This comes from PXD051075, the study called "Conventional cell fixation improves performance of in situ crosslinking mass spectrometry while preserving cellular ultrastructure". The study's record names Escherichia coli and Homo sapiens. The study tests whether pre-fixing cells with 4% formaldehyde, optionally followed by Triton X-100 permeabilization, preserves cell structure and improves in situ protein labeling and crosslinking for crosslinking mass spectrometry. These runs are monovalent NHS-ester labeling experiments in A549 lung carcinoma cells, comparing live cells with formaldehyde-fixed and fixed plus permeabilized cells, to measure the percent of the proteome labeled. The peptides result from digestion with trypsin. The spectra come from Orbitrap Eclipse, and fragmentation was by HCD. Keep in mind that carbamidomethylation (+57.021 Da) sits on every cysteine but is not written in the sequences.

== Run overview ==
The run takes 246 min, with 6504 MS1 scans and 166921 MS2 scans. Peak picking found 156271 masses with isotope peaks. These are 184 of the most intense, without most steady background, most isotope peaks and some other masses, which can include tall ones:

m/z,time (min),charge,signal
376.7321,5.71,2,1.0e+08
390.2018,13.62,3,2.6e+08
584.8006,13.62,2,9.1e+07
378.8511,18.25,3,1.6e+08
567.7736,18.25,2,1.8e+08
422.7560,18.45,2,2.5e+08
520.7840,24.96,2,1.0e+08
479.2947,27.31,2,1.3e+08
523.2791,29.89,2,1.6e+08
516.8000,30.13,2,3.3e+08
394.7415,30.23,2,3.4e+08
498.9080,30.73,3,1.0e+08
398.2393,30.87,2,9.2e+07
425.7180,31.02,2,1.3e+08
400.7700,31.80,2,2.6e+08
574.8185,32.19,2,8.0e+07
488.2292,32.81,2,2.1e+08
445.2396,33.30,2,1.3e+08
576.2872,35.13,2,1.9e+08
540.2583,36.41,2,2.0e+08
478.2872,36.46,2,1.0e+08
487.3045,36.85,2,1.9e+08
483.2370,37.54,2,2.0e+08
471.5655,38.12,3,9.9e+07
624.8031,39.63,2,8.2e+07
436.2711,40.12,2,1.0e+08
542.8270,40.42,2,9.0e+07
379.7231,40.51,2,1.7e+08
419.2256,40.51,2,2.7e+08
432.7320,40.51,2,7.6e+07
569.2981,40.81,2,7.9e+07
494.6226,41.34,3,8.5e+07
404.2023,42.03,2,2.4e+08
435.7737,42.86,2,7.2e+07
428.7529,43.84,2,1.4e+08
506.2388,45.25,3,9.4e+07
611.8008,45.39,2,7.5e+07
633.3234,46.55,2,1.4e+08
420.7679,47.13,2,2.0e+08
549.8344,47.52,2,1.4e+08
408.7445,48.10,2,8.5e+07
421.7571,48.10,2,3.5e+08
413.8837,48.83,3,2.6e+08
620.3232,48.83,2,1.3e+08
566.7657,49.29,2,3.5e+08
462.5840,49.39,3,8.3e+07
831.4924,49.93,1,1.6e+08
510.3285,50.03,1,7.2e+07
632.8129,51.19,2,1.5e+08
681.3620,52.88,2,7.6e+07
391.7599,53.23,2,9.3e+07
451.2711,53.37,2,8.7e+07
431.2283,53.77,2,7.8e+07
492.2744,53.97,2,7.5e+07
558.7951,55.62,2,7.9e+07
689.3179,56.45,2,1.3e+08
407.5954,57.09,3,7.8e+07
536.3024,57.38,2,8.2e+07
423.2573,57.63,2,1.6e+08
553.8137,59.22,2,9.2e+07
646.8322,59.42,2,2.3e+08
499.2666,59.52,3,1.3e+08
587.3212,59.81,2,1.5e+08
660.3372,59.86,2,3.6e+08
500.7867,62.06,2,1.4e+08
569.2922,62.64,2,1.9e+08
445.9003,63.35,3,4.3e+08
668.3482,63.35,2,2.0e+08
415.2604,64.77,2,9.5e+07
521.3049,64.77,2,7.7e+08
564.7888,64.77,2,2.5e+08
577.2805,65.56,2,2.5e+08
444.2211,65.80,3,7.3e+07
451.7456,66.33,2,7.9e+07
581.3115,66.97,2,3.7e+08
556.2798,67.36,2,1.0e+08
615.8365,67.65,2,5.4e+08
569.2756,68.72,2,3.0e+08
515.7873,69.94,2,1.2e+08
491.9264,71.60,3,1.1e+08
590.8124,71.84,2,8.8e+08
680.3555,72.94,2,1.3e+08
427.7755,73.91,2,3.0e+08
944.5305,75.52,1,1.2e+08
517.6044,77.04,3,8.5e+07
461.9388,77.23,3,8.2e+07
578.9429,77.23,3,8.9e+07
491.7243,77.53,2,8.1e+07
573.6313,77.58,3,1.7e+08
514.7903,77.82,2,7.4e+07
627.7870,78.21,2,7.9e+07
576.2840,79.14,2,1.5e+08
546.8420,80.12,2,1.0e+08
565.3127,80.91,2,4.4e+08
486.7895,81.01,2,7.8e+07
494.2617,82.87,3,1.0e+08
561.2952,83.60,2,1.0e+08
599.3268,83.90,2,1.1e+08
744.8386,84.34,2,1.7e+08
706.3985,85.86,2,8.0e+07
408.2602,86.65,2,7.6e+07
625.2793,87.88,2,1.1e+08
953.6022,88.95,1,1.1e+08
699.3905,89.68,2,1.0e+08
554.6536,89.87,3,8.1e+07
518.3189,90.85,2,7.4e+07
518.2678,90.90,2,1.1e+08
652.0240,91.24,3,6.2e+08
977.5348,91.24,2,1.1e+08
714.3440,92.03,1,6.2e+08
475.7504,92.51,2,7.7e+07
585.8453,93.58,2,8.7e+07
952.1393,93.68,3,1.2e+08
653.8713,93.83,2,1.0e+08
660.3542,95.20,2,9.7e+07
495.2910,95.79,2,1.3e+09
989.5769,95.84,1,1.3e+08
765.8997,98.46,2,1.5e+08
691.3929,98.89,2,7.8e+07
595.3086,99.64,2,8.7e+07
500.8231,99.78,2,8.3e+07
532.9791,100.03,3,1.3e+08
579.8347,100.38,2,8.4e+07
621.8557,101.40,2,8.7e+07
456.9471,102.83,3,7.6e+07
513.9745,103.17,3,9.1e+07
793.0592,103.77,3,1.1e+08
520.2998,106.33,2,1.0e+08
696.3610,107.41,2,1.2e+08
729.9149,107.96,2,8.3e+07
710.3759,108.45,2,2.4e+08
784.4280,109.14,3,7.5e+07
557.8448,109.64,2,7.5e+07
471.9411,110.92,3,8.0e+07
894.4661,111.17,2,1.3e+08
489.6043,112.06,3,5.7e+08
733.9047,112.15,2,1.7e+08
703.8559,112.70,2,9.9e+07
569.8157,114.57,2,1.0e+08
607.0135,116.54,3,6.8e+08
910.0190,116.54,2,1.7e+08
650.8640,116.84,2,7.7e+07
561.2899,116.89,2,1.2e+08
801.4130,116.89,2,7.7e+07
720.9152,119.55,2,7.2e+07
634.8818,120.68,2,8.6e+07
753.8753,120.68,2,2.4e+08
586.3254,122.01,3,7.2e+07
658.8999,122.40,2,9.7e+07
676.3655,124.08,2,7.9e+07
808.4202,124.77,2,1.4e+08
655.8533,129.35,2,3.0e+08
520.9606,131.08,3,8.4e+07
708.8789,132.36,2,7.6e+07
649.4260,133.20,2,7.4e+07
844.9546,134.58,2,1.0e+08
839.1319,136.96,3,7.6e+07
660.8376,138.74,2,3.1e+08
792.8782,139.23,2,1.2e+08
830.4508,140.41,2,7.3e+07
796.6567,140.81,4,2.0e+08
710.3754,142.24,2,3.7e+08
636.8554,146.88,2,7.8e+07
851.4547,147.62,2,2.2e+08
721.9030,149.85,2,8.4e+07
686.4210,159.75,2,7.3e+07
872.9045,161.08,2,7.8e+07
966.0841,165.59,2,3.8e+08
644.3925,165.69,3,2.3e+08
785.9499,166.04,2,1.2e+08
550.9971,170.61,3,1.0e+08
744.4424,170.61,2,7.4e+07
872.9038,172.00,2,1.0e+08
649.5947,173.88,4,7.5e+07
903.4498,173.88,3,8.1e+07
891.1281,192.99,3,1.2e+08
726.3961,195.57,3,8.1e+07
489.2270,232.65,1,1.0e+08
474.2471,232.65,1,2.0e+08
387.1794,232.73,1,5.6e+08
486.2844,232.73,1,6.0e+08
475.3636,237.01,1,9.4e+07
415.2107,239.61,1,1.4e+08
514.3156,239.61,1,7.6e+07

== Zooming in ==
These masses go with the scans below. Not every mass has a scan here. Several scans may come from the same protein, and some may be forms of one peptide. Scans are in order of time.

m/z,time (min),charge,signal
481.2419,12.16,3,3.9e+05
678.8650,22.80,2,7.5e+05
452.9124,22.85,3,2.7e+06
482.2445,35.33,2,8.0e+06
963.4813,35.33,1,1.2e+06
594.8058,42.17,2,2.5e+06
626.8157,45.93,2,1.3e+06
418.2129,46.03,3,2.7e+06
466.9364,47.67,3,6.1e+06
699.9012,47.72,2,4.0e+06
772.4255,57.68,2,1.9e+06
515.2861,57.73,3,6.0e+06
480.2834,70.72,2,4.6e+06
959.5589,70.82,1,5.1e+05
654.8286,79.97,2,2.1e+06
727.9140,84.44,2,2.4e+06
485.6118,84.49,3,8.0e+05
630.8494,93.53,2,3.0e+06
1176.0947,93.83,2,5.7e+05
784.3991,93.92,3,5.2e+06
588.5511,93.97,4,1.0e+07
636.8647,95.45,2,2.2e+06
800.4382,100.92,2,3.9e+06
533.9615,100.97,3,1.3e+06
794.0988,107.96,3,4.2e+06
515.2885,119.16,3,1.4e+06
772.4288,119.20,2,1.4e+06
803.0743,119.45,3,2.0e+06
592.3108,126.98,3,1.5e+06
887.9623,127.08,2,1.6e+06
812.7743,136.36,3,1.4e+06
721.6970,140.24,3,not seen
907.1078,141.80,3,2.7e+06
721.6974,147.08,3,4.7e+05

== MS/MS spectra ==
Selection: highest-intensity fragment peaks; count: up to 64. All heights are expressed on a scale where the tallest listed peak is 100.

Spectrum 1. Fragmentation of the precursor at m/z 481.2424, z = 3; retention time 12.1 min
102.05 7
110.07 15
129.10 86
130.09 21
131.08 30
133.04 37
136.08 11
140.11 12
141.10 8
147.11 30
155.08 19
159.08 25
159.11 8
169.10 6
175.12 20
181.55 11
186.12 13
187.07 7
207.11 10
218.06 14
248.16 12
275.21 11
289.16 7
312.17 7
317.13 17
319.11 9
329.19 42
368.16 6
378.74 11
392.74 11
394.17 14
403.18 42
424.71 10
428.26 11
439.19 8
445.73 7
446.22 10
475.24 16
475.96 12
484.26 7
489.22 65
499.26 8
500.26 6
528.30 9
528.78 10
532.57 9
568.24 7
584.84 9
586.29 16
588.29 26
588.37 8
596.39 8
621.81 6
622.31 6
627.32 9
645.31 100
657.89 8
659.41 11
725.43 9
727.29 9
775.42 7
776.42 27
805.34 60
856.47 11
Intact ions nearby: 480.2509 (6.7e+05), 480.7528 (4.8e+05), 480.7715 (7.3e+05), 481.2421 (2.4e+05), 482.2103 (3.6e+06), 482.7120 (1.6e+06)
Shortlist:
#1 QAADAEMEK[+56.0262]HKK | 85%
#2 QAADAEMEKHK[+56.0262]K | 5%
Assigned peaks for the leading candidate: E immonium = 102.05; H immonium = 110.07; y1-H2O = 129.10; y1-NH3 = 130.09; y1 = 147.11; y2 = 275.21; b4-H2O = 368.16; b5-H2O = 439.19; precursor-H2O^3+ = 475.24; y7-H2O^2+ = 484.26; y8^2+ = 528.78; b6-H2O = 568.24; y9^2+ = 586.29; y4 = 596.39; y10^2+ = 621.81; y10^2+ isotope = 622.31; y5 = 725.43; y6 = 856.47

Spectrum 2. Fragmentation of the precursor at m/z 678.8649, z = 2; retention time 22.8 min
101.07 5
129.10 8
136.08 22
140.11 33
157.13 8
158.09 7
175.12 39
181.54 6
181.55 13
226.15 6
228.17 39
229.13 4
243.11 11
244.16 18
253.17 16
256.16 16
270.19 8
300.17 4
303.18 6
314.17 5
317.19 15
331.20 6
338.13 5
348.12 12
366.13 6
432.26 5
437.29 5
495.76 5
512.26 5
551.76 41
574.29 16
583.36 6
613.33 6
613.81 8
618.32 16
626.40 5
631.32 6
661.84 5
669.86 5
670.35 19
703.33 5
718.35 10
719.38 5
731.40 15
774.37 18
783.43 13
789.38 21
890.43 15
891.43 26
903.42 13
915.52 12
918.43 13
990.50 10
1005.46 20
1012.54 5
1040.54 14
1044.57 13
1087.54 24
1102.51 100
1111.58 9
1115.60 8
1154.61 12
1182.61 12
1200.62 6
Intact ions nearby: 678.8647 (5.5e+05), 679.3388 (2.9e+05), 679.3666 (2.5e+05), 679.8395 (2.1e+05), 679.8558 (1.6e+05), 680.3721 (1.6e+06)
Shortlist:
#1 LRK[+56.0262]EAEQEAAR | 90%
Assigned peaks: Q immonium = 101.07; y1-NH3 = 158.09; y1 = 175.12; y2-NH3 = 229.13; b2-NH3 = 253.17; b2 = 270.19; y3-NH3 = 300.17; y3 = 317.19; b3-NH3 = 437.29; b8-NH3^2+ = 512.26; y5 = 574.29; b4 = 583.36; y10-NH3^2+ = 613.81; precursor-H2O^2+ = 669.86; precursor-NH3^2+ = 670.35; y6 = 703.33; y7 = 774.37; b6 = 783.43; y8 = 903.42; a8 = 1012.54; b8 = 1040.54; y9 = 1087.54; b9 = 1111.58; a10 = 1154.61; b10 = 1182.61

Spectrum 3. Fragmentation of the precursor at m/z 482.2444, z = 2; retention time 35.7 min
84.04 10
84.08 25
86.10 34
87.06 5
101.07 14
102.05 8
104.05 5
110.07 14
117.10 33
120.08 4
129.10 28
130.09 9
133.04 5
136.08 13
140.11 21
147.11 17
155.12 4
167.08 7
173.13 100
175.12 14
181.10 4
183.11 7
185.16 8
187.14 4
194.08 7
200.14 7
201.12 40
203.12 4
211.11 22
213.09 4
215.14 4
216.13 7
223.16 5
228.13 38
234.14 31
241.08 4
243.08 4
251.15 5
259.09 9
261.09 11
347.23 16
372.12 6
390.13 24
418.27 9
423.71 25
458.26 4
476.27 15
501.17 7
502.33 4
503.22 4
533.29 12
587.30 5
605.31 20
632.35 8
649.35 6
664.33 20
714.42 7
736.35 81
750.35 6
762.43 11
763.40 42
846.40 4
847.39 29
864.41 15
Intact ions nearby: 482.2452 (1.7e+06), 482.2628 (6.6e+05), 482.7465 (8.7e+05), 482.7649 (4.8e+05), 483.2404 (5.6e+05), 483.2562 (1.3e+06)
Shortlist:
#1 VQMEELSK | 99%
Assigned peaks: E-H2O immonium = 84.04; K-NH3 immonium = 84.08; L/I immonium = 86.10; Q immonium = 101.07; E immonium = 102.05; M immonium = 104.05; y1-H2O = 129.10; y1-NH3 = 130.09; y1 = 147.11; a2 = 200.14; b2-NH3 = 211.11; y2-H2O = 216.13; b2 = 228.13; y2 = 234.14; y3 = 347.23; int(MEE-H2O) = 372.12; int(MEE) = 390.13; y7-H2O^2+ = 423.71; y4-H2O = 458.26; y4 = 476.27; int(MEEL) = 503.22; y5-H2O = 587.30; y5 = 605.31; y6 = 736.35; y7-H2O = 846.40; y7-NH3 = 847.39; y7 = 864.41

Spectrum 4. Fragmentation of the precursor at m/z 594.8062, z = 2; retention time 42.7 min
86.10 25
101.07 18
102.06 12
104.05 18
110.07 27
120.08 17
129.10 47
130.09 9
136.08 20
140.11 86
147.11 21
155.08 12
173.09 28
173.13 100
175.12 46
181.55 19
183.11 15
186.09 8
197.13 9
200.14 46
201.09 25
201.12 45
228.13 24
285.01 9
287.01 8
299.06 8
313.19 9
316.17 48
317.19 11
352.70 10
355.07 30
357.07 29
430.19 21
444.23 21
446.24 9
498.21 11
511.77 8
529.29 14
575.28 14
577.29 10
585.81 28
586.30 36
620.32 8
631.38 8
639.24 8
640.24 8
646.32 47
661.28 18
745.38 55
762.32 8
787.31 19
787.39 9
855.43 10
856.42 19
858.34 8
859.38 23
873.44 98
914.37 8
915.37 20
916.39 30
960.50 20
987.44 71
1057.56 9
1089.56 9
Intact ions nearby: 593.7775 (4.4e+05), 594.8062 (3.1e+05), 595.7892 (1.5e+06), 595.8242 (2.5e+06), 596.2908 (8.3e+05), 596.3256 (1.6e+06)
Shortlist:
#1 MK[+56.0262]QVAEEAAR | 90%
Assigned peaks: Q immonium = 101.07; E immonium = 102.06; M immonium = 104.05; y1 = 175.12; b2 = 316.17; y3 = 317.19; b3 = 444.23; y4 = 446.24; y9^2+ = 529.29; y5 = 575.28; precursor-H2O^2+ = 585.81; y6 = 646.32; y7 = 745.38; y8-H2O = 855.43; y8-NH3 = 856.42; y8 = 873.44; y9 = 1057.56

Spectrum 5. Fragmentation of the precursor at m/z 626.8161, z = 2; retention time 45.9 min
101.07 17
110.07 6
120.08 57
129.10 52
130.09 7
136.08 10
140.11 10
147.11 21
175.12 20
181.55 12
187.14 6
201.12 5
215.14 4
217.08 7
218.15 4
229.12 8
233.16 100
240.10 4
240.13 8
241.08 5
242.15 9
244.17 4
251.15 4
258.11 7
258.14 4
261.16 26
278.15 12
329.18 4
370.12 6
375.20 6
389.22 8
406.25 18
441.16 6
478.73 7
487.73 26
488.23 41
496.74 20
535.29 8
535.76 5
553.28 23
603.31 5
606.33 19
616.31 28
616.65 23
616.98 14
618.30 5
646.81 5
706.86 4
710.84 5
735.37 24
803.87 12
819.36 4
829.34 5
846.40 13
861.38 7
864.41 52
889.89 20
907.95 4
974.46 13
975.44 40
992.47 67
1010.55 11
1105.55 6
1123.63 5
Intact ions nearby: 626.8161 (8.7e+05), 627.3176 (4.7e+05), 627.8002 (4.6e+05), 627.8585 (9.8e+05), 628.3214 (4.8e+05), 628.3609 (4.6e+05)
Shortlist:
#1 FLQEEAEKMK | 99%
Assigned peaks: Q immonium = 101.07; F immonium = 120.08; y1-H2O = 129.10; y1-NH3 = 130.09; y1 = 147.11; a2 = 233.16; int(QE-H2O) = 240.10; int(EK-H2O) = 240.13; int(LQ) = 242.15; int(QE) = 258.11; int(EK) = 258.14; b2 = 261.16; y2 = 278.15; int(AEK) = 329.18; b3 = 389.22; y3 = 406.25; y8-H2O^2+ = 487.73; y8-NH3^2+ = 488.23; y8^2+ = 496.74; y4 = 535.29; y9^2+ = 553.28; y5 = 606.33; precursor-NH3^2+ = 618.30; y6 = 735.37; y7-H2O = 846.40; y7 = 864.41; y8-H2O = 974.46; y8-NH3 = 975.44; y8 = 992.47; y9 = 1105.55

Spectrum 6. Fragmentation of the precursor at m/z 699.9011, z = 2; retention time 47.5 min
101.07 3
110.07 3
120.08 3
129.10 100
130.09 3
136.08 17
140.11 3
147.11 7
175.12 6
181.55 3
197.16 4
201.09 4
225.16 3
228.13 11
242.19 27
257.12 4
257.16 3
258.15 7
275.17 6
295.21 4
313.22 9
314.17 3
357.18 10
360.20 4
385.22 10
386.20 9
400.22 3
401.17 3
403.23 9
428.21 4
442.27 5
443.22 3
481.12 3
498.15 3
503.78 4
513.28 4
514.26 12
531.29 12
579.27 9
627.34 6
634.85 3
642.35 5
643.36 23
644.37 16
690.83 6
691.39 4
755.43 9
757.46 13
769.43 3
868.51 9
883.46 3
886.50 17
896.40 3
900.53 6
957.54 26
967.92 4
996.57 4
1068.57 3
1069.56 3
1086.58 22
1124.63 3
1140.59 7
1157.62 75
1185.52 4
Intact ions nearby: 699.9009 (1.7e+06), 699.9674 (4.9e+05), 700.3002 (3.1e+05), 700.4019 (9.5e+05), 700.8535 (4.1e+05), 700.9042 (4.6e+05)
Shortlist:
#1 LKAEAELLQQQK | 99%
Assigned peaks: Q immonium = 101.07; y1-H2O = 129.10; y1-NH3 = 130.09; y1 = 147.11; int(AE) = 201.09; b2-NH3 = 225.16; b2 = 242.19; int(QQ) = 257.12; y2-H2O = 257.16; y2-NH3 = 258.15; y2 = 275.17; b3-H2O = 295.21; b3 = 313.22; int(AEL) = 314.17; y3-H2O = 385.22; y3-NH3 = 386.20; int(KAEA) = 400.22; int(AEAE) = 401.17; y3 = 403.23; b4 = 442.27; int(EAEL) = 443.22; y4-H2O = 513.28; y4-NH3 = 514.26; y4 = 531.29; y11-NH3^2+ = 634.85; b6 = 642.35; y11^2+ = 643.36; y5 = 644.37; precursor-NH3^2+ = 691.39; b7 = 755.43; y6 = 757.46; b8 = 868.51; y7 = 886.50; y8 = 957.54; b9 = 996.57; y9-H2O = 1068.57; y9-NH3 = 1069.56; y9 = 1086.58; b10 = 1124.63; y10-NH3 = 1140.59; y10 = 1157.62

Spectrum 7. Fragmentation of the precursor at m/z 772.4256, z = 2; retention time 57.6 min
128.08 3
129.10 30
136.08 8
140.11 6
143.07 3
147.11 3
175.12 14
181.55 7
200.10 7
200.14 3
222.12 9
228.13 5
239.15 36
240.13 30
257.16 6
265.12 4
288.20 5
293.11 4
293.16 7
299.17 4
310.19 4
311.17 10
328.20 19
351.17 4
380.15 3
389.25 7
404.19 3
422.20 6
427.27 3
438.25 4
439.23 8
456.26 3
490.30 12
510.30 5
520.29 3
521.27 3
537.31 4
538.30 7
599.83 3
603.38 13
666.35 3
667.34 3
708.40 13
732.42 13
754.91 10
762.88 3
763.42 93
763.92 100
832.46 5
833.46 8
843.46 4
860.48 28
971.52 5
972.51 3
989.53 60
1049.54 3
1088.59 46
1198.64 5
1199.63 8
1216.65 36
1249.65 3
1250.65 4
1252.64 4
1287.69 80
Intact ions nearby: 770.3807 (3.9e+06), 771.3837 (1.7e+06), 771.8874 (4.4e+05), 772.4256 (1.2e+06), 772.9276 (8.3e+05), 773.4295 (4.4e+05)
Shortlist:
#1 QKAQVEQELTTLR | 99%
Assigned peaks: y1 = 175.12; int(AQ) = 200.10; int(KA) = 200.14; int(QV) = 228.13; b2-H2O = 239.15; b2-NH3 = 240.13; b2 = 257.16; y2 = 288.20; int(AQV) = 299.17; b3-H2O = 310.19; b3-NH3 = 311.17; b3 = 328.20; y3 = 389.25; int(KAQV) = 427.27; b4-H2O = 438.25; b4-NH3 = 439.23; b4 = 456.26; y4 = 490.30; b5-H2O = 537.31; b5-NH3 = 538.30; y10-H2O^2+ = 599.83; y5 = 603.38; b6-H2O = 666.35; b6-NH3 = 667.34; y12^2+ = 708.40; y6 = 732.42; precursor-H2O^2+ = 763.42; precursor-NH3^2+ = 763.92; y7-NH3 = 843.46; y7 = 860.48; y8-H2O = 971.52; y8-NH3 = 972.51; y8 = 989.53; y9 = 1088.59; y10-H2O = 1198.64; y10-NH3 = 1199.63; y10 = 1216.65; y11 = 1287.69

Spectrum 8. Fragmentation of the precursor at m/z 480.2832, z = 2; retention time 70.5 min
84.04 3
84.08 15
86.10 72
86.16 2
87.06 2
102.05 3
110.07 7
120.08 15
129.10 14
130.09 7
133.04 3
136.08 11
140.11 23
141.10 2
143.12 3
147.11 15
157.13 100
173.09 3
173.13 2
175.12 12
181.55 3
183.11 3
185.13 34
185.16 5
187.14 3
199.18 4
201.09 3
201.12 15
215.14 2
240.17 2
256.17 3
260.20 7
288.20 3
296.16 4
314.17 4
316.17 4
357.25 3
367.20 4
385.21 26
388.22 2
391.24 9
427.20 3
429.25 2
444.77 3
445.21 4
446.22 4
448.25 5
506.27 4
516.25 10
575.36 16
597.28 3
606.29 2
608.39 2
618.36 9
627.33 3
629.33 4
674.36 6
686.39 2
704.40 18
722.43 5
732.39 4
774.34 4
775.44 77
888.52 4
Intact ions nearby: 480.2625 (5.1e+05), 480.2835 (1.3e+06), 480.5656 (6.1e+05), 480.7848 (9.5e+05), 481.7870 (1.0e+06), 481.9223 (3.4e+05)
Shortlist:
#1 ALAEK[+56.0262]MLK | 90%
Assigned peaks: E-H2O immonium = 84.04; K-NH3 immonium = 84.08; L/I immonium = 86.10; E immonium = 102.05; y1-H2O = 129.10; y1-NH3 = 130.09; y1 = 147.11; a2 = 157.13; int(AE-CO) = 173.09; b2 = 185.13; int(AE) = 201.09; b3 = 256.17; y2 = 260.20; int(EK[+56.0262]-H2O) = 296.16; int(EK[+56.0262]) = 314.17; int(K[+56.0262]M) = 316.17; b4-H2O = 367.20; b4 = 385.21; y6^2+ = 388.22; y3 = 391.24; int(EK[+56.0262]M-H2O) = 427.20; int(K[+56.0262]ML) = 429.25; y7^2+ = 444.77; int(EK[+56.0262]M) = 445.21; int(AEK[+56.0262]M) = 516.25; y4 = 575.36; y5-H2O = 686.39; y5 = 704.40; y6 = 775.44; y7 = 888.52

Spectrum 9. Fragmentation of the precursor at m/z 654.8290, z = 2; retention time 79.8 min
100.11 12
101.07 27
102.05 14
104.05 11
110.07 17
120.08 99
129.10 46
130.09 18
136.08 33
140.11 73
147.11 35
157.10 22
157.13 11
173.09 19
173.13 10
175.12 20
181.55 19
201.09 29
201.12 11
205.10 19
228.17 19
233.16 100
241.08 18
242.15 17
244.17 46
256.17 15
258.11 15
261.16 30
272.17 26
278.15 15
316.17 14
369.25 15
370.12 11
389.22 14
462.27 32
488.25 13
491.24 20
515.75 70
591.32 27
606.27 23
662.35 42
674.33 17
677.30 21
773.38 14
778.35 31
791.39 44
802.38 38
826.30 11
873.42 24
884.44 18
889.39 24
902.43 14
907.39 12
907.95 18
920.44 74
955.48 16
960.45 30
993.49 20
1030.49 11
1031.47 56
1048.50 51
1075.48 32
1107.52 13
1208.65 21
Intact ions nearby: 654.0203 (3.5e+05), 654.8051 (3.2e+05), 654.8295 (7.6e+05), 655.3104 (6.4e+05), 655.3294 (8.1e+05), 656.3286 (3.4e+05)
Against scan 5, this peptide measures about 56.03 Da heavier. Recurring here: scan 5's b2, b3, y1 and y2. Moved by the same mass: that scan's y3 to 462.27, y4 to 591.32, y5 to 662.35, y6 to 791.39, y7 to 920.44.
Shortlist:
#1 FLQEEAEK[+56.0262]MK | 90%
Assigned peaks: Q immonium = 101.07; E immonium = 102.05; M immonium = 104.05; F immonium = 120.08; y1-H2O = 129.10; y1-NH3 = 130.09; y1 = 147.11; int(EA-CO) = 173.09; int(EA) = 201.09; a2 = 233.16; int(LQ) = 242.15; int(QE) = 258.11; b2 = 261.16; y2 = 278.15; int(K[+56.0262]M) = 316.17; b3 = 389.22; y3 = 462.27; y8-H2O^2+ = 515.75; y4 = 591.32; y5 = 662.35; y6-H2O = 773.38; y6 = 791.39; y7-H2O = 902.43; y7 = 920.44; y8-H2O = 1030.49; y8-NH3 = 1031.47; y8 = 1048.50

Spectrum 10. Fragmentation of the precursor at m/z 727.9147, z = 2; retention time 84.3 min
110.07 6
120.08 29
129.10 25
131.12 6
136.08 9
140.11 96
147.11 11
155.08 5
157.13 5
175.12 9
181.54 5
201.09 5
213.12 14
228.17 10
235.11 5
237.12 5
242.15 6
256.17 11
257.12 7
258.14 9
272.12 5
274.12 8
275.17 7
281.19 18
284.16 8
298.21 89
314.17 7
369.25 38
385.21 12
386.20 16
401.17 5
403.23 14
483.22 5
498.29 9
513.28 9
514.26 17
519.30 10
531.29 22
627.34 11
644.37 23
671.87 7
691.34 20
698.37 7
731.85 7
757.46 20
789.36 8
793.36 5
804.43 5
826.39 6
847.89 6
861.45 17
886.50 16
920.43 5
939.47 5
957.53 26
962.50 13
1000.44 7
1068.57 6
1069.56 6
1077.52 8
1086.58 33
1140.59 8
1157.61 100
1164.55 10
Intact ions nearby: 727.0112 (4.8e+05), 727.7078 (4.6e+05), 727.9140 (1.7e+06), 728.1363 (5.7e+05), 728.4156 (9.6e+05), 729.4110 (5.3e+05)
Compared with scan 6, the neutral mass is about 56.03 Da heavier. The peaks in common include scan 6's y3, y4, y5, y6, y7, y8, y9 and y10. Shifted by that mass: scan 6's b2 to 298.21, b3 to 369.25, b4 to 498.29, b6 to 698.37.
Shortlist:
#1 LK[+56.0262]AEAELLQQQK | 90%
Assigned peaks: y1-H2O = 129.10; y1 = 147.11; int(AE) = 201.09; int(K[+56.0262]A-CO) = 228.17; int(LQ) = 242.15; int(K[+56.0262]A) = 256.17; int(QQ) = 257.12; y2-NH3 = 258.14; int(AEA) = 272.12; y2 = 275.17; b2-NH3 = 281.19; b2 = 298.21; int(AEL) = 314.17; b3 = 369.25; y3-NH3 = 386.20; int(AEAE) = 401.17; y3 = 403.23; b4 = 498.29; y4-H2O = 513.28; y4-NH3 = 514.26; y4 = 531.29; y5 = 644.37; b6 = 698.37; y6 = 757.46; y7 = 886.50; y8 = 957.53; y9-H2O = 1068.57; y9-NH3 = 1069.56; y9 = 1086.58; y10-NH3 = 1140.59; y10 = 1157.61

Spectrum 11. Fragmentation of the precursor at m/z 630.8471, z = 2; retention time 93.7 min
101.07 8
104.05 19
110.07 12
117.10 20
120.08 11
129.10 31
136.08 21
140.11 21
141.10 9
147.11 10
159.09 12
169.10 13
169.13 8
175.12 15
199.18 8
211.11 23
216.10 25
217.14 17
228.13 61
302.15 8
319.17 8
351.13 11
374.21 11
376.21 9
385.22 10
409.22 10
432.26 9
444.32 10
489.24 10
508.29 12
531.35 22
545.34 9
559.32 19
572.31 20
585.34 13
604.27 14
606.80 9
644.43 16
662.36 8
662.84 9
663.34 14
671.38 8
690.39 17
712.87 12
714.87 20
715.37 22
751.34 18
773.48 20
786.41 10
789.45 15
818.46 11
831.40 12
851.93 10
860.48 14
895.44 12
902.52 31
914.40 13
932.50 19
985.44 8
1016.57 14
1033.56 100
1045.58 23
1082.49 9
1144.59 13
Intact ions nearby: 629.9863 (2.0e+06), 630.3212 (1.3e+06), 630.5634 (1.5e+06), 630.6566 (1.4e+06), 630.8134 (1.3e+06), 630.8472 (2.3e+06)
Relative to scan 3, the neutral mass is about 297.21 Da heavier. The peaks in common include that scan's b2 and y1. Shifted by that mass: that scan's y2 to 531.35 (y4 here), y3 to 644.43 (y5 here), y4 to 773.48 (y6 here), y5 to 902.52 (y7 here), y6 to 1033.56 (y8 here).
Shortlist:
#1 VQMEELSK[+56.0262]LK | 90%
Assigned peaks: Q immonium = 101.07; M immonium = 104.05; y1-H2O = 129.10; y1 = 147.11; b2-NH3 = 211.11; b2 = 228.13; y3 = 444.32; y4 = 531.35; y9-H2O^2+ = 572.31; y5 = 644.43; y6 = 773.48; y7 = 902.52; y8 = 1033.56; y9-NH3 = 1144.59

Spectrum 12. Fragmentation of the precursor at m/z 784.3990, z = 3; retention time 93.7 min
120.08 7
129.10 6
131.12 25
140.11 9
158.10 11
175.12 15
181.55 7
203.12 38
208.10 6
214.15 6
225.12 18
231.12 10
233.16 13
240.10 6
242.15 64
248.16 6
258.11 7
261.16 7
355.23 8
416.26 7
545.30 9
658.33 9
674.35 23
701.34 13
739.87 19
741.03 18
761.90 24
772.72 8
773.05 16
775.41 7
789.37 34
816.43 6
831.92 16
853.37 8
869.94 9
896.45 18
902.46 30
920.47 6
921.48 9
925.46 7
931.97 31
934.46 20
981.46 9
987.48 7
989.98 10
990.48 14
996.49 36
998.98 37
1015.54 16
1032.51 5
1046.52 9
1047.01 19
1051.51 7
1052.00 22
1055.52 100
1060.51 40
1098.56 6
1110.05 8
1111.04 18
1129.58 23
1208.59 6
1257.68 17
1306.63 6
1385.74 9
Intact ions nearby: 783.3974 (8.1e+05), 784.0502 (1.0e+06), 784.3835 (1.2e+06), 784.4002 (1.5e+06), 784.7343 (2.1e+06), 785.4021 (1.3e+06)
Shortlist:
#1 LQLEETDHQKNLLDEELQR | 99%
Assigned peaks: y1 = 175.12; a2 = 214.15; b2-NH3 = 225.12; b2 = 242.15; b3 = 355.23; y3 = 416.26; y4 = 545.30; y5 = 674.35; y12^2+ = 761.90; y6 = 789.37; y14^2+ = 869.94; y7 = 902.46; y15-H2O^2+ = 925.46; y15^2+ = 934.46; y16-H2O^2+ = 989.98; y16-NH3^2+ = 990.48; y16^2+ = 998.98; y8 = 1015.54; y17-H2O^2+ = 1046.52; y17-NH3^2+ = 1047.01; y17^2+ = 1055.52; y18-NH3^2+ = 1111.04; y9 = 1129.58; y10 = 1257.68; y11 = 1385.74

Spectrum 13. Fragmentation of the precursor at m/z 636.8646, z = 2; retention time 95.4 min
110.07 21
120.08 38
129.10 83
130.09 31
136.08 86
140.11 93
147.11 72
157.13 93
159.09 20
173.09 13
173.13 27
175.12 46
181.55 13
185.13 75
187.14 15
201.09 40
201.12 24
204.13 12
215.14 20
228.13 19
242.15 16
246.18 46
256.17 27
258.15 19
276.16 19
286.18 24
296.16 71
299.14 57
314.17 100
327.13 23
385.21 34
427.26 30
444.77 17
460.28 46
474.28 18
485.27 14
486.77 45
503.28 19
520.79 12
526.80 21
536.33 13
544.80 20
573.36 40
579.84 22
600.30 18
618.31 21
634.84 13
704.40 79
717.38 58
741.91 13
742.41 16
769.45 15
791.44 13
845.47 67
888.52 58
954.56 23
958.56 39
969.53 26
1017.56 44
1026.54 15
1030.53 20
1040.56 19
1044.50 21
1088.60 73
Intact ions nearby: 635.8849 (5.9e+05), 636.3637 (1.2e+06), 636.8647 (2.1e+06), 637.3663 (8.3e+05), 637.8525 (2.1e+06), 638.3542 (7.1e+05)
Compared with scan 8, this peptide measures about 313.16 Da heavier. The peaks in common include scan 8's b2, b3, b4 and y1. Shifted by that mass: that scan's y2 to 573.36 (y4 here), y3 to 704.40 (y5 here), y4 to 888.52 (y6 here), y5 to 1017.56 (y7 here), y6 to 1088.60 (y8 here).
Shortlist:
#1 ALAEK[+56.0262]MLK[+56.0262]EK | 90%
Assigned peaks: y1-H2O = 129.10; y1-NH3 = 130.09; y1 = 147.11; a2 = 157.13; b2 = 185.13; b3 = 256.17; y2-H2O = 258.15; y2 = 276.16; int(LAE-H2O) = 296.16; int(LAE) = 314.17; b4 = 385.21; int(LK[+56.0262]E) = 427.26; y6^2+ = 444.77; y3 = 460.28; y8^2+ = 544.80; y4 = 573.36; y5 = 704.40; y6 = 888.52; y7 = 1017.56; y8 = 1088.60

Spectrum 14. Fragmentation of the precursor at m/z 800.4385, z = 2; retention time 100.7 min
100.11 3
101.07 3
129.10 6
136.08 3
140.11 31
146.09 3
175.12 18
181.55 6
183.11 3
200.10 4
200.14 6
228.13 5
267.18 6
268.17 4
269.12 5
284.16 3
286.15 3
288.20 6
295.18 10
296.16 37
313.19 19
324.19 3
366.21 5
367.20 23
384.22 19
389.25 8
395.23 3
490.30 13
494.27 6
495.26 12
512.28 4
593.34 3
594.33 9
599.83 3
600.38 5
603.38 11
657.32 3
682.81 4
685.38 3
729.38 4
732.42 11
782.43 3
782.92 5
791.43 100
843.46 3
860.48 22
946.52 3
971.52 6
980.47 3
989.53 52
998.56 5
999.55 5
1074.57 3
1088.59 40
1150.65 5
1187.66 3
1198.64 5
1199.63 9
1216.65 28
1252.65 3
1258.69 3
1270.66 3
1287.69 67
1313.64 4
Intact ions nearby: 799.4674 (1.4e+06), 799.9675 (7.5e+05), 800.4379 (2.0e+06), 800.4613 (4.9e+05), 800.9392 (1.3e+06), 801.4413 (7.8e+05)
Against scan 7, the neutral mass is about 56.03 Da heavier. Shared peaks include scan 7's y4, y5, y6, y7, y8, y9, y10 and y11. Shifted by that mass: that scan's b2 to 313.19, b3 to 384.22, b4 to 512.28.
Shortlist:
#1 QK[+56.0262]AQVEQELTTLR | 90%
Assigned peaks: a1 = 101.07; y1 = 175.12; int(AQ) = 200.10; int(QV-CO) = 200.14; int(QV) = 228.13; y2 = 288.20; b2-H2O = 295.18; b2-NH3 = 296.16; b2 = 313.19; b3-H2O = 366.21; b3-NH3 = 367.20; b3 = 384.22; y3 = 389.25; y4 = 490.30; b4-H2O = 494.27; b4-NH3 = 495.26; b4 = 512.28; b5-H2O = 593.34; b5-NH3 = 594.33; y10-H2O^2+ = 599.83; y5 = 603.38; y6 = 732.42; precursor-H2O^2+ = 791.43; y7-NH3 = 843.46; y7 = 860.48; y8-H2O = 971.52; b8-NH3 = 980.47; y8 = 989.53; y9 = 1088.59; y10-H2O = 1198.64; y10-NH3 = 1199.63; y10 = 1216.65; y11-NH3 = 1270.66; y11 = 1287.69

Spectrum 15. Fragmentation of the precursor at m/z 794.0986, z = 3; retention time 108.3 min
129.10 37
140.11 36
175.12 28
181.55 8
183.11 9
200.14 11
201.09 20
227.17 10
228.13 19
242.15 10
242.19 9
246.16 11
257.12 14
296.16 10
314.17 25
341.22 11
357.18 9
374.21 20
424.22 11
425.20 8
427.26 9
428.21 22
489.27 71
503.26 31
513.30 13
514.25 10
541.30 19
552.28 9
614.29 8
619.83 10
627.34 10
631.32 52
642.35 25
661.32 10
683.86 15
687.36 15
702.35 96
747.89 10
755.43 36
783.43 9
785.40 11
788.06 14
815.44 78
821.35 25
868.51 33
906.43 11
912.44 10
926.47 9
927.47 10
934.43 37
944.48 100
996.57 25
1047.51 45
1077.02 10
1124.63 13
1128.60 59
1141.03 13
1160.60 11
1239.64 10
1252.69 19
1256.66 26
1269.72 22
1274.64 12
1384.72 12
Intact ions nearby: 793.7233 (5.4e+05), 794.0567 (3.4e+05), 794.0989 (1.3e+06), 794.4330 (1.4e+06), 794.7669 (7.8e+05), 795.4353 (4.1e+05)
Relative to scan 6, this peptide measures about 981.49 Da heavier. Shared peaks include that scan's b2, b6, b7, b8, b9 and b10. Moved by the same mass: that scan's y1 to 1128.60 (y9 here), y2 to 1256.66 (y10 here), y3 to 1384.72 (y11 here).
Shortlist:
#1 LKAEAELLQQQK[+56.0262]ELAQEQAR | 90%
Assigned peaks: y1 = 175.12; int(KA) = 200.14; int(AE) = 201.09; int(LL) = 227.17; int(LQ) = 242.15; b2 = 242.19; y2 = 246.16; int(QQ) = 257.12; int(K[+56.0262]E-H2O) = 296.16; int(K[+56.0262]E) = 314.17; y3 = 374.21; int(K[+56.0262]EL) = 427.26; y4 = 503.26; b5 = 513.30; y5-NH3 = 614.29; y10-H2O^2+ = 619.83; y5 = 631.32; b6 = 642.35; y11-H2O^2+ = 683.86; y6 = 702.35; y12-H2O^2+ = 747.89; b7 = 755.43; b13^2+ = 783.43; y7 = 815.44; b8 = 868.51; y8-H2O = 926.47; y8-H2O isotope = 927.47; y8 = 944.48; b9 = 996.57; b10 = 1124.63; y9 = 1128.60; y10-NH3 = 1239.64; b11 = 1252.69; y10 = 1256.66; y11 = 1384.72

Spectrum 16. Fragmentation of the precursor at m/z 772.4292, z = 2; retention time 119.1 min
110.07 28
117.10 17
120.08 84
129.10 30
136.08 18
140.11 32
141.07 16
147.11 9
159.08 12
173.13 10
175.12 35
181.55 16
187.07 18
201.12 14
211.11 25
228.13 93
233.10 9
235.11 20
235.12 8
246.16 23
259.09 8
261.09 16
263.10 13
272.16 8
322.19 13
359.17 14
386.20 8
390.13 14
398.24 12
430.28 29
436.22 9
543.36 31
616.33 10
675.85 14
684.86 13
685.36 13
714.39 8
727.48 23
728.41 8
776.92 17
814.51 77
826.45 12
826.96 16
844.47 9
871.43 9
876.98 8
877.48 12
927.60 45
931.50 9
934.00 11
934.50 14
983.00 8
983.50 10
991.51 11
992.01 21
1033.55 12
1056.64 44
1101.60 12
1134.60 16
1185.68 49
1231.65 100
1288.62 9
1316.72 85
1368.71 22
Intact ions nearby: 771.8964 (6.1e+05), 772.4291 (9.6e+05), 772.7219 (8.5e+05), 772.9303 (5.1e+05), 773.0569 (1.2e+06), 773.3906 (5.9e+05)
Relative to scan 11, this peptide measures about 283.16 Da heavier. Recurring here: scan 11's b2. Moved by the same mass: scan 11's y1 to 430.28 (y3 here), y3 to 727.48 (y5 here), y4 to 814.51 (y6 here), y5 to 927.60 (y7 here), y6 to 1056.64 (y8 here).
Shortlist:
#1 VQMEELSK[+56.0262]LK[+56.0262]AR | 90%
Assigned peaks: int(LS-CO) = 173.13; y1 = 175.12; int(LS) = 201.12; b2-NH3 = 211.11; b2 = 228.13; int(ME-CO) = 233.10; y2 = 246.16; int(EE) = 259.09; int(ME) = 261.09; int(SK[+56.0262]) = 272.16; b3 = 359.17; int(MEE) = 390.13; y3 = 430.28; y4 = 543.36; y5 = 727.48; y6 = 814.51; y7 = 927.60; y8 = 1056.64; y9 = 1185.68; y10 = 1316.72

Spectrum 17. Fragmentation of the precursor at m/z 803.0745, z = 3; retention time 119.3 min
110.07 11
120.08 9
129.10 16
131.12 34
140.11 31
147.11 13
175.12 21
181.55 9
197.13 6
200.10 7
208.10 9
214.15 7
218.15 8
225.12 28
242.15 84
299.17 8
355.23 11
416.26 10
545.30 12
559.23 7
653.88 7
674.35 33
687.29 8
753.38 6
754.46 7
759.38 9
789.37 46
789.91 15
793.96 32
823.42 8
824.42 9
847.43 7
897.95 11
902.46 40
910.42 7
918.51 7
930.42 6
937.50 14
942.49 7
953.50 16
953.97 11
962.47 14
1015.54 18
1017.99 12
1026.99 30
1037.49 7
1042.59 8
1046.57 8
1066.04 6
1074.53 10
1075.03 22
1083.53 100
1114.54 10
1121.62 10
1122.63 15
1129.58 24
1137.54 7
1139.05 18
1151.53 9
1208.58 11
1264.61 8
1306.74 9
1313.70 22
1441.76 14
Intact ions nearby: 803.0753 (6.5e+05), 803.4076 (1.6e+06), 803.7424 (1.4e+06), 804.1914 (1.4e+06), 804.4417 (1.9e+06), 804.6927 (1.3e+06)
Against scan 12, this peptide measures about 56.03 Da heavier. Shared peaks include that scan's y1, y3, y4, y5, y6, y7, y8 and y9. Shifted by that mass, divided by the ion's charge: scan 12's y10 to 1313.70, y11 to 1441.76, y12^2+ to 789.91, y14^2+ to 897.95, y15^2+ to 962.47.
Shortlist:
#1 LQLEETDHQK[+56.0262]NLLDEELQR | 90%
Assigned peaks: H immonium = 110.07; y1 = 175.12; a2 = 214.15; b2-NH3 = 225.12; b2 = 242.15; int(K[+56.0262]N) = 299.17; b3 = 355.23; y3 = 416.26; y4 = 545.30; y5 = 674.35; b12^2+ = 753.38; y6 = 789.37; y12^2+ = 789.91; y13^2+ = 847.43; y14^2+ = 897.95; y7 = 902.46; y15-NH3^2+ = 953.97; y15^2+ = 962.47; y8 = 1015.54; y16-H2O^2+ = 1017.99; y16^2+ = 1026.99; y17-H2O^2+ = 1074.53; y17-NH3^2+ = 1075.03; y17^2+ = 1083.53; y9 = 1129.58; y18-NH3^2+ = 1139.05; y10 = 1313.70; y11 = 1441.76

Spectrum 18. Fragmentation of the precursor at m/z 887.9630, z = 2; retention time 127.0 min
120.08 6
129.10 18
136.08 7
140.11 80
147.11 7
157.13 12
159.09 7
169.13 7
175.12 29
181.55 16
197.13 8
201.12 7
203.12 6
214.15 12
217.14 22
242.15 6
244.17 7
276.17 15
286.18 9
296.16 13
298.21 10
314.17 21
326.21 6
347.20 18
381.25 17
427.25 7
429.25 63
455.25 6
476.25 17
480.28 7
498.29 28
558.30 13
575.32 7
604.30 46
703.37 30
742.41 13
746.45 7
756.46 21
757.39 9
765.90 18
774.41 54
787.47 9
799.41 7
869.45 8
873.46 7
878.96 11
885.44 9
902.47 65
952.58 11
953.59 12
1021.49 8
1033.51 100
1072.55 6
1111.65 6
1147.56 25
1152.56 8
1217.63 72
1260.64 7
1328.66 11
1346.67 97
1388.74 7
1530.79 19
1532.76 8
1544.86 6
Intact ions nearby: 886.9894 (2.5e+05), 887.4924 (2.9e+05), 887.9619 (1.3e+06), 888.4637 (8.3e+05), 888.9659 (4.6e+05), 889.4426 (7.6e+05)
Shortlist:
#1 MLK[+56.0262]EK[+56.0262]MQAVQEATR | 90%
Assigned peaks: y1 = 175.12; a2 = 217.14; y2 = 276.17; int(K[+56.0262]E-CO) = 286.18; int(K[+56.0262]E-H2O) = 296.16; int(LK[+56.0262]) = 298.21; int(K[+56.0262]E) = 314.17; y3 = 347.20; int(LK[+56.0262]E) = 427.25; b3 = 429.25; y4 = 476.25; int(K[+56.0262]EK[+56.0262]-H2O) = 480.28; int(K[+56.0262]EK[+56.0262]) = 498.29; b4 = 558.30; y5 = 604.30; y6 = 703.37; b5 = 742.41; y7-NH3 = 757.39; y12^2+ = 765.90; y7 = 774.41; b6 = 873.46; precursor-H2O^2+ = 878.96; y8-NH3 = 885.44; y8 = 902.47; y9 = 1033.51; b8 = 1072.55; y10 = 1217.63; y11-H2O = 1328.66; y11 = 1346.67; y12 = 1530.79

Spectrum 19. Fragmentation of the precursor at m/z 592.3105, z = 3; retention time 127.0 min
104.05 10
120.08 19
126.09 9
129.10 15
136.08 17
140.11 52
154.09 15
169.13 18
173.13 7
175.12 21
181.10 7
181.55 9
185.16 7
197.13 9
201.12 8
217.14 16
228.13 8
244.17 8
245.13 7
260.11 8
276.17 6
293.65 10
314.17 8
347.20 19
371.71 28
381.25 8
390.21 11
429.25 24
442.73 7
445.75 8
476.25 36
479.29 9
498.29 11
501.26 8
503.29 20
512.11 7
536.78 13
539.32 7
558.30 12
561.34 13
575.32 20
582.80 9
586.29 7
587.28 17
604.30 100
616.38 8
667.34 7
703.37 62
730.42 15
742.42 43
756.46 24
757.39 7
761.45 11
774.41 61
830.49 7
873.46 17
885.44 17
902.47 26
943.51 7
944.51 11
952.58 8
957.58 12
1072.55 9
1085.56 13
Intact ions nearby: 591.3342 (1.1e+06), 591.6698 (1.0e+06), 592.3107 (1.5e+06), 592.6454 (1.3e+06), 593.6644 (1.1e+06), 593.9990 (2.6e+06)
The same neutral mass as scan 18, at another charge and at about the same time. Shared peaks include that scan's y1, y2, y3, y4, y5, y6, y7 and y8.
Shortlist:
#1 MLK[+56.0262]EK[+56.0262]MQAVQEATR | 75%
Assigned peaks: M immonium = 104.05; y1 = 175.12; a2 = 217.14; int(VQ) = 228.13; b2 = 245.13; int(MQ) = 260.11; y2 = 276.17; y5-H2O^2+ = 293.65; int(K[+56.0262]E) = 314.17; y3 = 347.20; b5^2+ = 371.71; b3 = 429.25; y8-H2O^2+ = 442.73; y4 = 476.25; int(K[+56.0262]EK[+56.0262]) = 498.29; b7^2+ = 501.26; b8^2+ = 536.78; b4 = 558.30; y5-H2O = 586.29; y5-NH3 = 587.28; y5 = 604.30; y6 = 703.37; b5 = 742.42; y7-NH3 = 757.39; y7 = 774.41; b6 = 873.46; y8-NH3 = 885.44; y8 = 902.47; b8 = 1072.55

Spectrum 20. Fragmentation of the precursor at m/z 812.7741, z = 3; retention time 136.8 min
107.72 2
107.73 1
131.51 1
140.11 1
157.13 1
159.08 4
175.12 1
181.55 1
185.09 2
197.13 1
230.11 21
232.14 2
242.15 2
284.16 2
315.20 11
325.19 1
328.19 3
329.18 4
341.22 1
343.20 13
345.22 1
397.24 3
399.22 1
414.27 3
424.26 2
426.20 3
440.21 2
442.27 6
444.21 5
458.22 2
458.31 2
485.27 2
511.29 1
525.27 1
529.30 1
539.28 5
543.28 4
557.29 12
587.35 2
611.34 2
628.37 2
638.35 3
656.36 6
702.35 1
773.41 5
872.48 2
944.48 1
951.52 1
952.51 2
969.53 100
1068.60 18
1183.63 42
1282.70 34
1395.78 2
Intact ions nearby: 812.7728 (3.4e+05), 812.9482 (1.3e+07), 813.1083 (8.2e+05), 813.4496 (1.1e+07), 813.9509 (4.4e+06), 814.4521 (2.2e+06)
Shortlist: no peptide assigned

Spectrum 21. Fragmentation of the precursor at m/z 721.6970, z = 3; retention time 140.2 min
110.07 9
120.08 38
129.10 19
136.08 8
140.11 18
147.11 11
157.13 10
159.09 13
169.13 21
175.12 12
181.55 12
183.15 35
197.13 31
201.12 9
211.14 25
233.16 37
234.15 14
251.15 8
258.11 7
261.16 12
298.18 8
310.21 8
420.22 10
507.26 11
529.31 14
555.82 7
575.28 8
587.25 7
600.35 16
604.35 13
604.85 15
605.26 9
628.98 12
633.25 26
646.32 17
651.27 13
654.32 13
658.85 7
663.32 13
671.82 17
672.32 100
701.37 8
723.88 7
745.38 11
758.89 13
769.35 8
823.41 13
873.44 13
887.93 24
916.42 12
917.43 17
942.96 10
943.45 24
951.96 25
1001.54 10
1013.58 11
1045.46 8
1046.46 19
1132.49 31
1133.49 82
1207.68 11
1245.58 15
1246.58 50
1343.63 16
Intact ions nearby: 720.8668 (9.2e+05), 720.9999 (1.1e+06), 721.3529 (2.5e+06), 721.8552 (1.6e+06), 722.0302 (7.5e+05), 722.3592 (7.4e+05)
Relative to scan 4, this peptide measures about 974.47 Da heavier. Recurring here: scan 4's y1, y5, y6, y7 and y8.
Shortlist:
#1 FLQEEAEK[+56.0262]MKQVAEEAAR | 80%
Assigned peaks: F immonium = 120.08; y1 = 175.12; a2 = 233.16; b2 = 261.16; y5 = 575.28; y6 = 646.32; y11^2+ = 658.85; y7 = 745.38; y13^2+ = 758.89; y14^2+ = 823.41; y8 = 873.44; y15^2+ = 887.93; y16-H2O^2+ = 942.96; y16-NH3^2+ = 943.45; y16^2+ = 951.96; y9 = 1001.54

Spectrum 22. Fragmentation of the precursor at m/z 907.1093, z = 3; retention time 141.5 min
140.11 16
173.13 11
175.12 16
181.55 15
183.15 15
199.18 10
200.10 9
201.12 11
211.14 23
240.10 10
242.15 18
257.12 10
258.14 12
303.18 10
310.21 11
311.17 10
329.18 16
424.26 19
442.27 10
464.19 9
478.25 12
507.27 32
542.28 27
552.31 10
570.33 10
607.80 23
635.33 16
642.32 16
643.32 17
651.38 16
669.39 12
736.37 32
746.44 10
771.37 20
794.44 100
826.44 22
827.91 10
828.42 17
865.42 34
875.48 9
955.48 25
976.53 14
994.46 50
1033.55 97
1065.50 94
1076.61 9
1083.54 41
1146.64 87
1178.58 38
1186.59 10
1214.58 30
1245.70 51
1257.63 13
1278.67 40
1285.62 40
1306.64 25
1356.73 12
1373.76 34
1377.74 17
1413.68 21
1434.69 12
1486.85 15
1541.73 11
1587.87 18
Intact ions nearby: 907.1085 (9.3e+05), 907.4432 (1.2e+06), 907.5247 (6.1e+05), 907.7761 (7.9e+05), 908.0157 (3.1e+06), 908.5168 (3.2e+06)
Shortlist:
#1 RLQEDK[+56.0262]EQMAQQLAEETQGFQR | 90%
Assigned peaks: y1 = 175.12; int(AQ) = 200.10; int(LQ) = 242.15; int(QQ) = 257.12; y2 = 303.18; b7^2+ = 478.25; y4 = 507.27; b8^2+ = 542.28; b9^2+ = 607.80; y5 = 635.33; b5 = 642.32; b10^2+ = 643.32; y6 = 736.37; b12^2+ = 771.37; b6 = 826.44; b13^2+ = 827.91; b13^2+ isotope = 828.42; y7 = 865.42; b7 = 955.48; y8 = 994.46; y9 = 1065.50; b8 = 1083.54; y10 = 1178.58; a9 = 1186.59; b9 = 1214.58; a10 = 1257.63; b10 = 1285.62; y11 = 1306.64; b11 = 1413.68; y12 = 1434.69; b12 = 1541.73

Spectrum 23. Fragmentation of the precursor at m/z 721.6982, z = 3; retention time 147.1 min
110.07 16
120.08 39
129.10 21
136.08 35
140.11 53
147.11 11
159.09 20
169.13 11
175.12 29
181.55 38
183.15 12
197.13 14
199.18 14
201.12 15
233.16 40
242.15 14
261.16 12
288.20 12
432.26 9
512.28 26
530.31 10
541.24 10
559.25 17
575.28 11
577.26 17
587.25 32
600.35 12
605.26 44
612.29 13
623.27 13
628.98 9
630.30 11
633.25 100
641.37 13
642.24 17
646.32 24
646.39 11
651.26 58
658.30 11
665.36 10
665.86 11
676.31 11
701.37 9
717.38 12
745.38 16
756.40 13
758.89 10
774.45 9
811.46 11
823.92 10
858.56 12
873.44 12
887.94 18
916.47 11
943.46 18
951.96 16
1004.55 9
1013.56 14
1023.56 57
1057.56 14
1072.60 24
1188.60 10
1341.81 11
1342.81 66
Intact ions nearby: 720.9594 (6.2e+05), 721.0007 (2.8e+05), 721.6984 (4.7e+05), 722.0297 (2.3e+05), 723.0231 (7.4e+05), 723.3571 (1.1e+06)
Relative to scan 4, this peptide measures about 974.47 Da heavier. The peaks in common include that scan's y1, y5, y6, y7, y8 and y9.
Shortlist:
#1 FLQEEAEKMK[+56.0262]QVAEEAAR | 90%
Assigned peaks: F immonium = 120.08; y1 = 175.12; a2 = 233.16; b2 = 261.16; y5 = 575.28; y6 = 646.32; y7 = 745.38; y13^2+ = 758.89; y8 = 873.44; y15^2+ = 887.94; y16-NH3^2+ = 943.46; y16^2+ = 951.96; y9 = 1057.56; y10 = 1188.60

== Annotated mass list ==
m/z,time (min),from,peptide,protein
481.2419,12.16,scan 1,QAADAEMEK[+56.0262]HKK (site uncertain),PLEC
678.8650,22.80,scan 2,LRK[+56.0262]EAEQEAAR,PLEC
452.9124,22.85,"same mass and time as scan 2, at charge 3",LRK[+56.0262]EAEQEAAR,PLEC
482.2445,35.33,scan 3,VQMEELSK,PLEC
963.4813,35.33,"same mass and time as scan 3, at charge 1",VQMEELSK,PLEC
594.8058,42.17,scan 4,MK[+56.0262]QVAEEAAR,PLEC
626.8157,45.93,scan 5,FLQEEAEKMK,PLEC
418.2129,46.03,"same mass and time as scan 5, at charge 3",FLQEEAEKMK,PLEC
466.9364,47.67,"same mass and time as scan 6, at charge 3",LKAEAELLQQQK,PLEC
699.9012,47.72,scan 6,LKAEAELLQQQK,PLEC
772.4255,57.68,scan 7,QKAQVEQELTTLR,PLEC
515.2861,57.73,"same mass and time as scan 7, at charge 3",QKAQVEQELTTLR,PLEC
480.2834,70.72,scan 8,ALAEK[+56.0262]MLK,PLEC
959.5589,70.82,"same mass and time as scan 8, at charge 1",ALAEK[+56.0262]MLK,PLEC
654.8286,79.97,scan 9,FLQEEAEK[+56.0262]MK,PLEC
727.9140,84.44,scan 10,LK[+56.0262]AEAELLQQQK,PLEC
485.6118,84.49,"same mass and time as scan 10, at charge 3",LK[+56.0262]AEAELLQQQK,PLEC
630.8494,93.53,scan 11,VQMEELSK[+56.0262]LK,PLEC
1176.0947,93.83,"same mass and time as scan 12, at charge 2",LQLEETDHQKNLLDEELQR,PLEC
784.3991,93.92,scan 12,LQLEETDHQKNLLDEELQR,PLEC
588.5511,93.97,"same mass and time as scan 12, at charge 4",LQLEETDHQKNLLDEELQR,PLEC
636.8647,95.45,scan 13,ALAEK[+56.0262]MLK[+56.0262]EK,PLEC
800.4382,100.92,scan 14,QK[+56.0262]AQVEQELTTLR,PLEC
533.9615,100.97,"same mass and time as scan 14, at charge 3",QK[+56.0262]AQVEQELTTLR,PLEC
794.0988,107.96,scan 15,LKAEAELLQQQK[+56.0262]ELAQEQAR,PLEC
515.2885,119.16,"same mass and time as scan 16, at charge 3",VQMEELSK[+56.0262]LK[+56.0262]AR,PLEC
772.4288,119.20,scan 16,VQMEELSK[+56.0262]LK[+56.0262]AR,PLEC
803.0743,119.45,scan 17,LQLEETDHQK[+56.0262]NLLDEELQR,PLEC
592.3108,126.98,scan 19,MLK[+56.0262]EK[+56.0262]MQAVQEATR (uncertain),"PLEC, if the peptide is right"
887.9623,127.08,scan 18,MLK[+56.0262]EK[+56.0262]MQAVQEATR,PLEC
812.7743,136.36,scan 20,unassigned,-
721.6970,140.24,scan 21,FLQEEAEK[+56.0262]MKQVAEEAAR (uncertain),"PLEC, if the peptide is right"
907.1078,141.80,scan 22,RLQEDK[+56.0262]EQMAQQLAEETQGFQR,PLEC
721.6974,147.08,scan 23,FLQEEAEKMK[+56.0262]QVAEEAAR,PLEC

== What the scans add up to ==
- Scans 1, 2, 3, 4, 5, 6, 7, 8, 9, 10, 11, 12, 13, 14, 15, 16, 17, 18, 22 and 23: 16 peptides of Plectin (PLEC, Q15149). These scans cover residues 2275-2285, 2298-2309, 2317-2348, 2372-2383, 2402-2419 and 2443-2503 of its 4684 residues. Scans 19 and 21 may belong here too.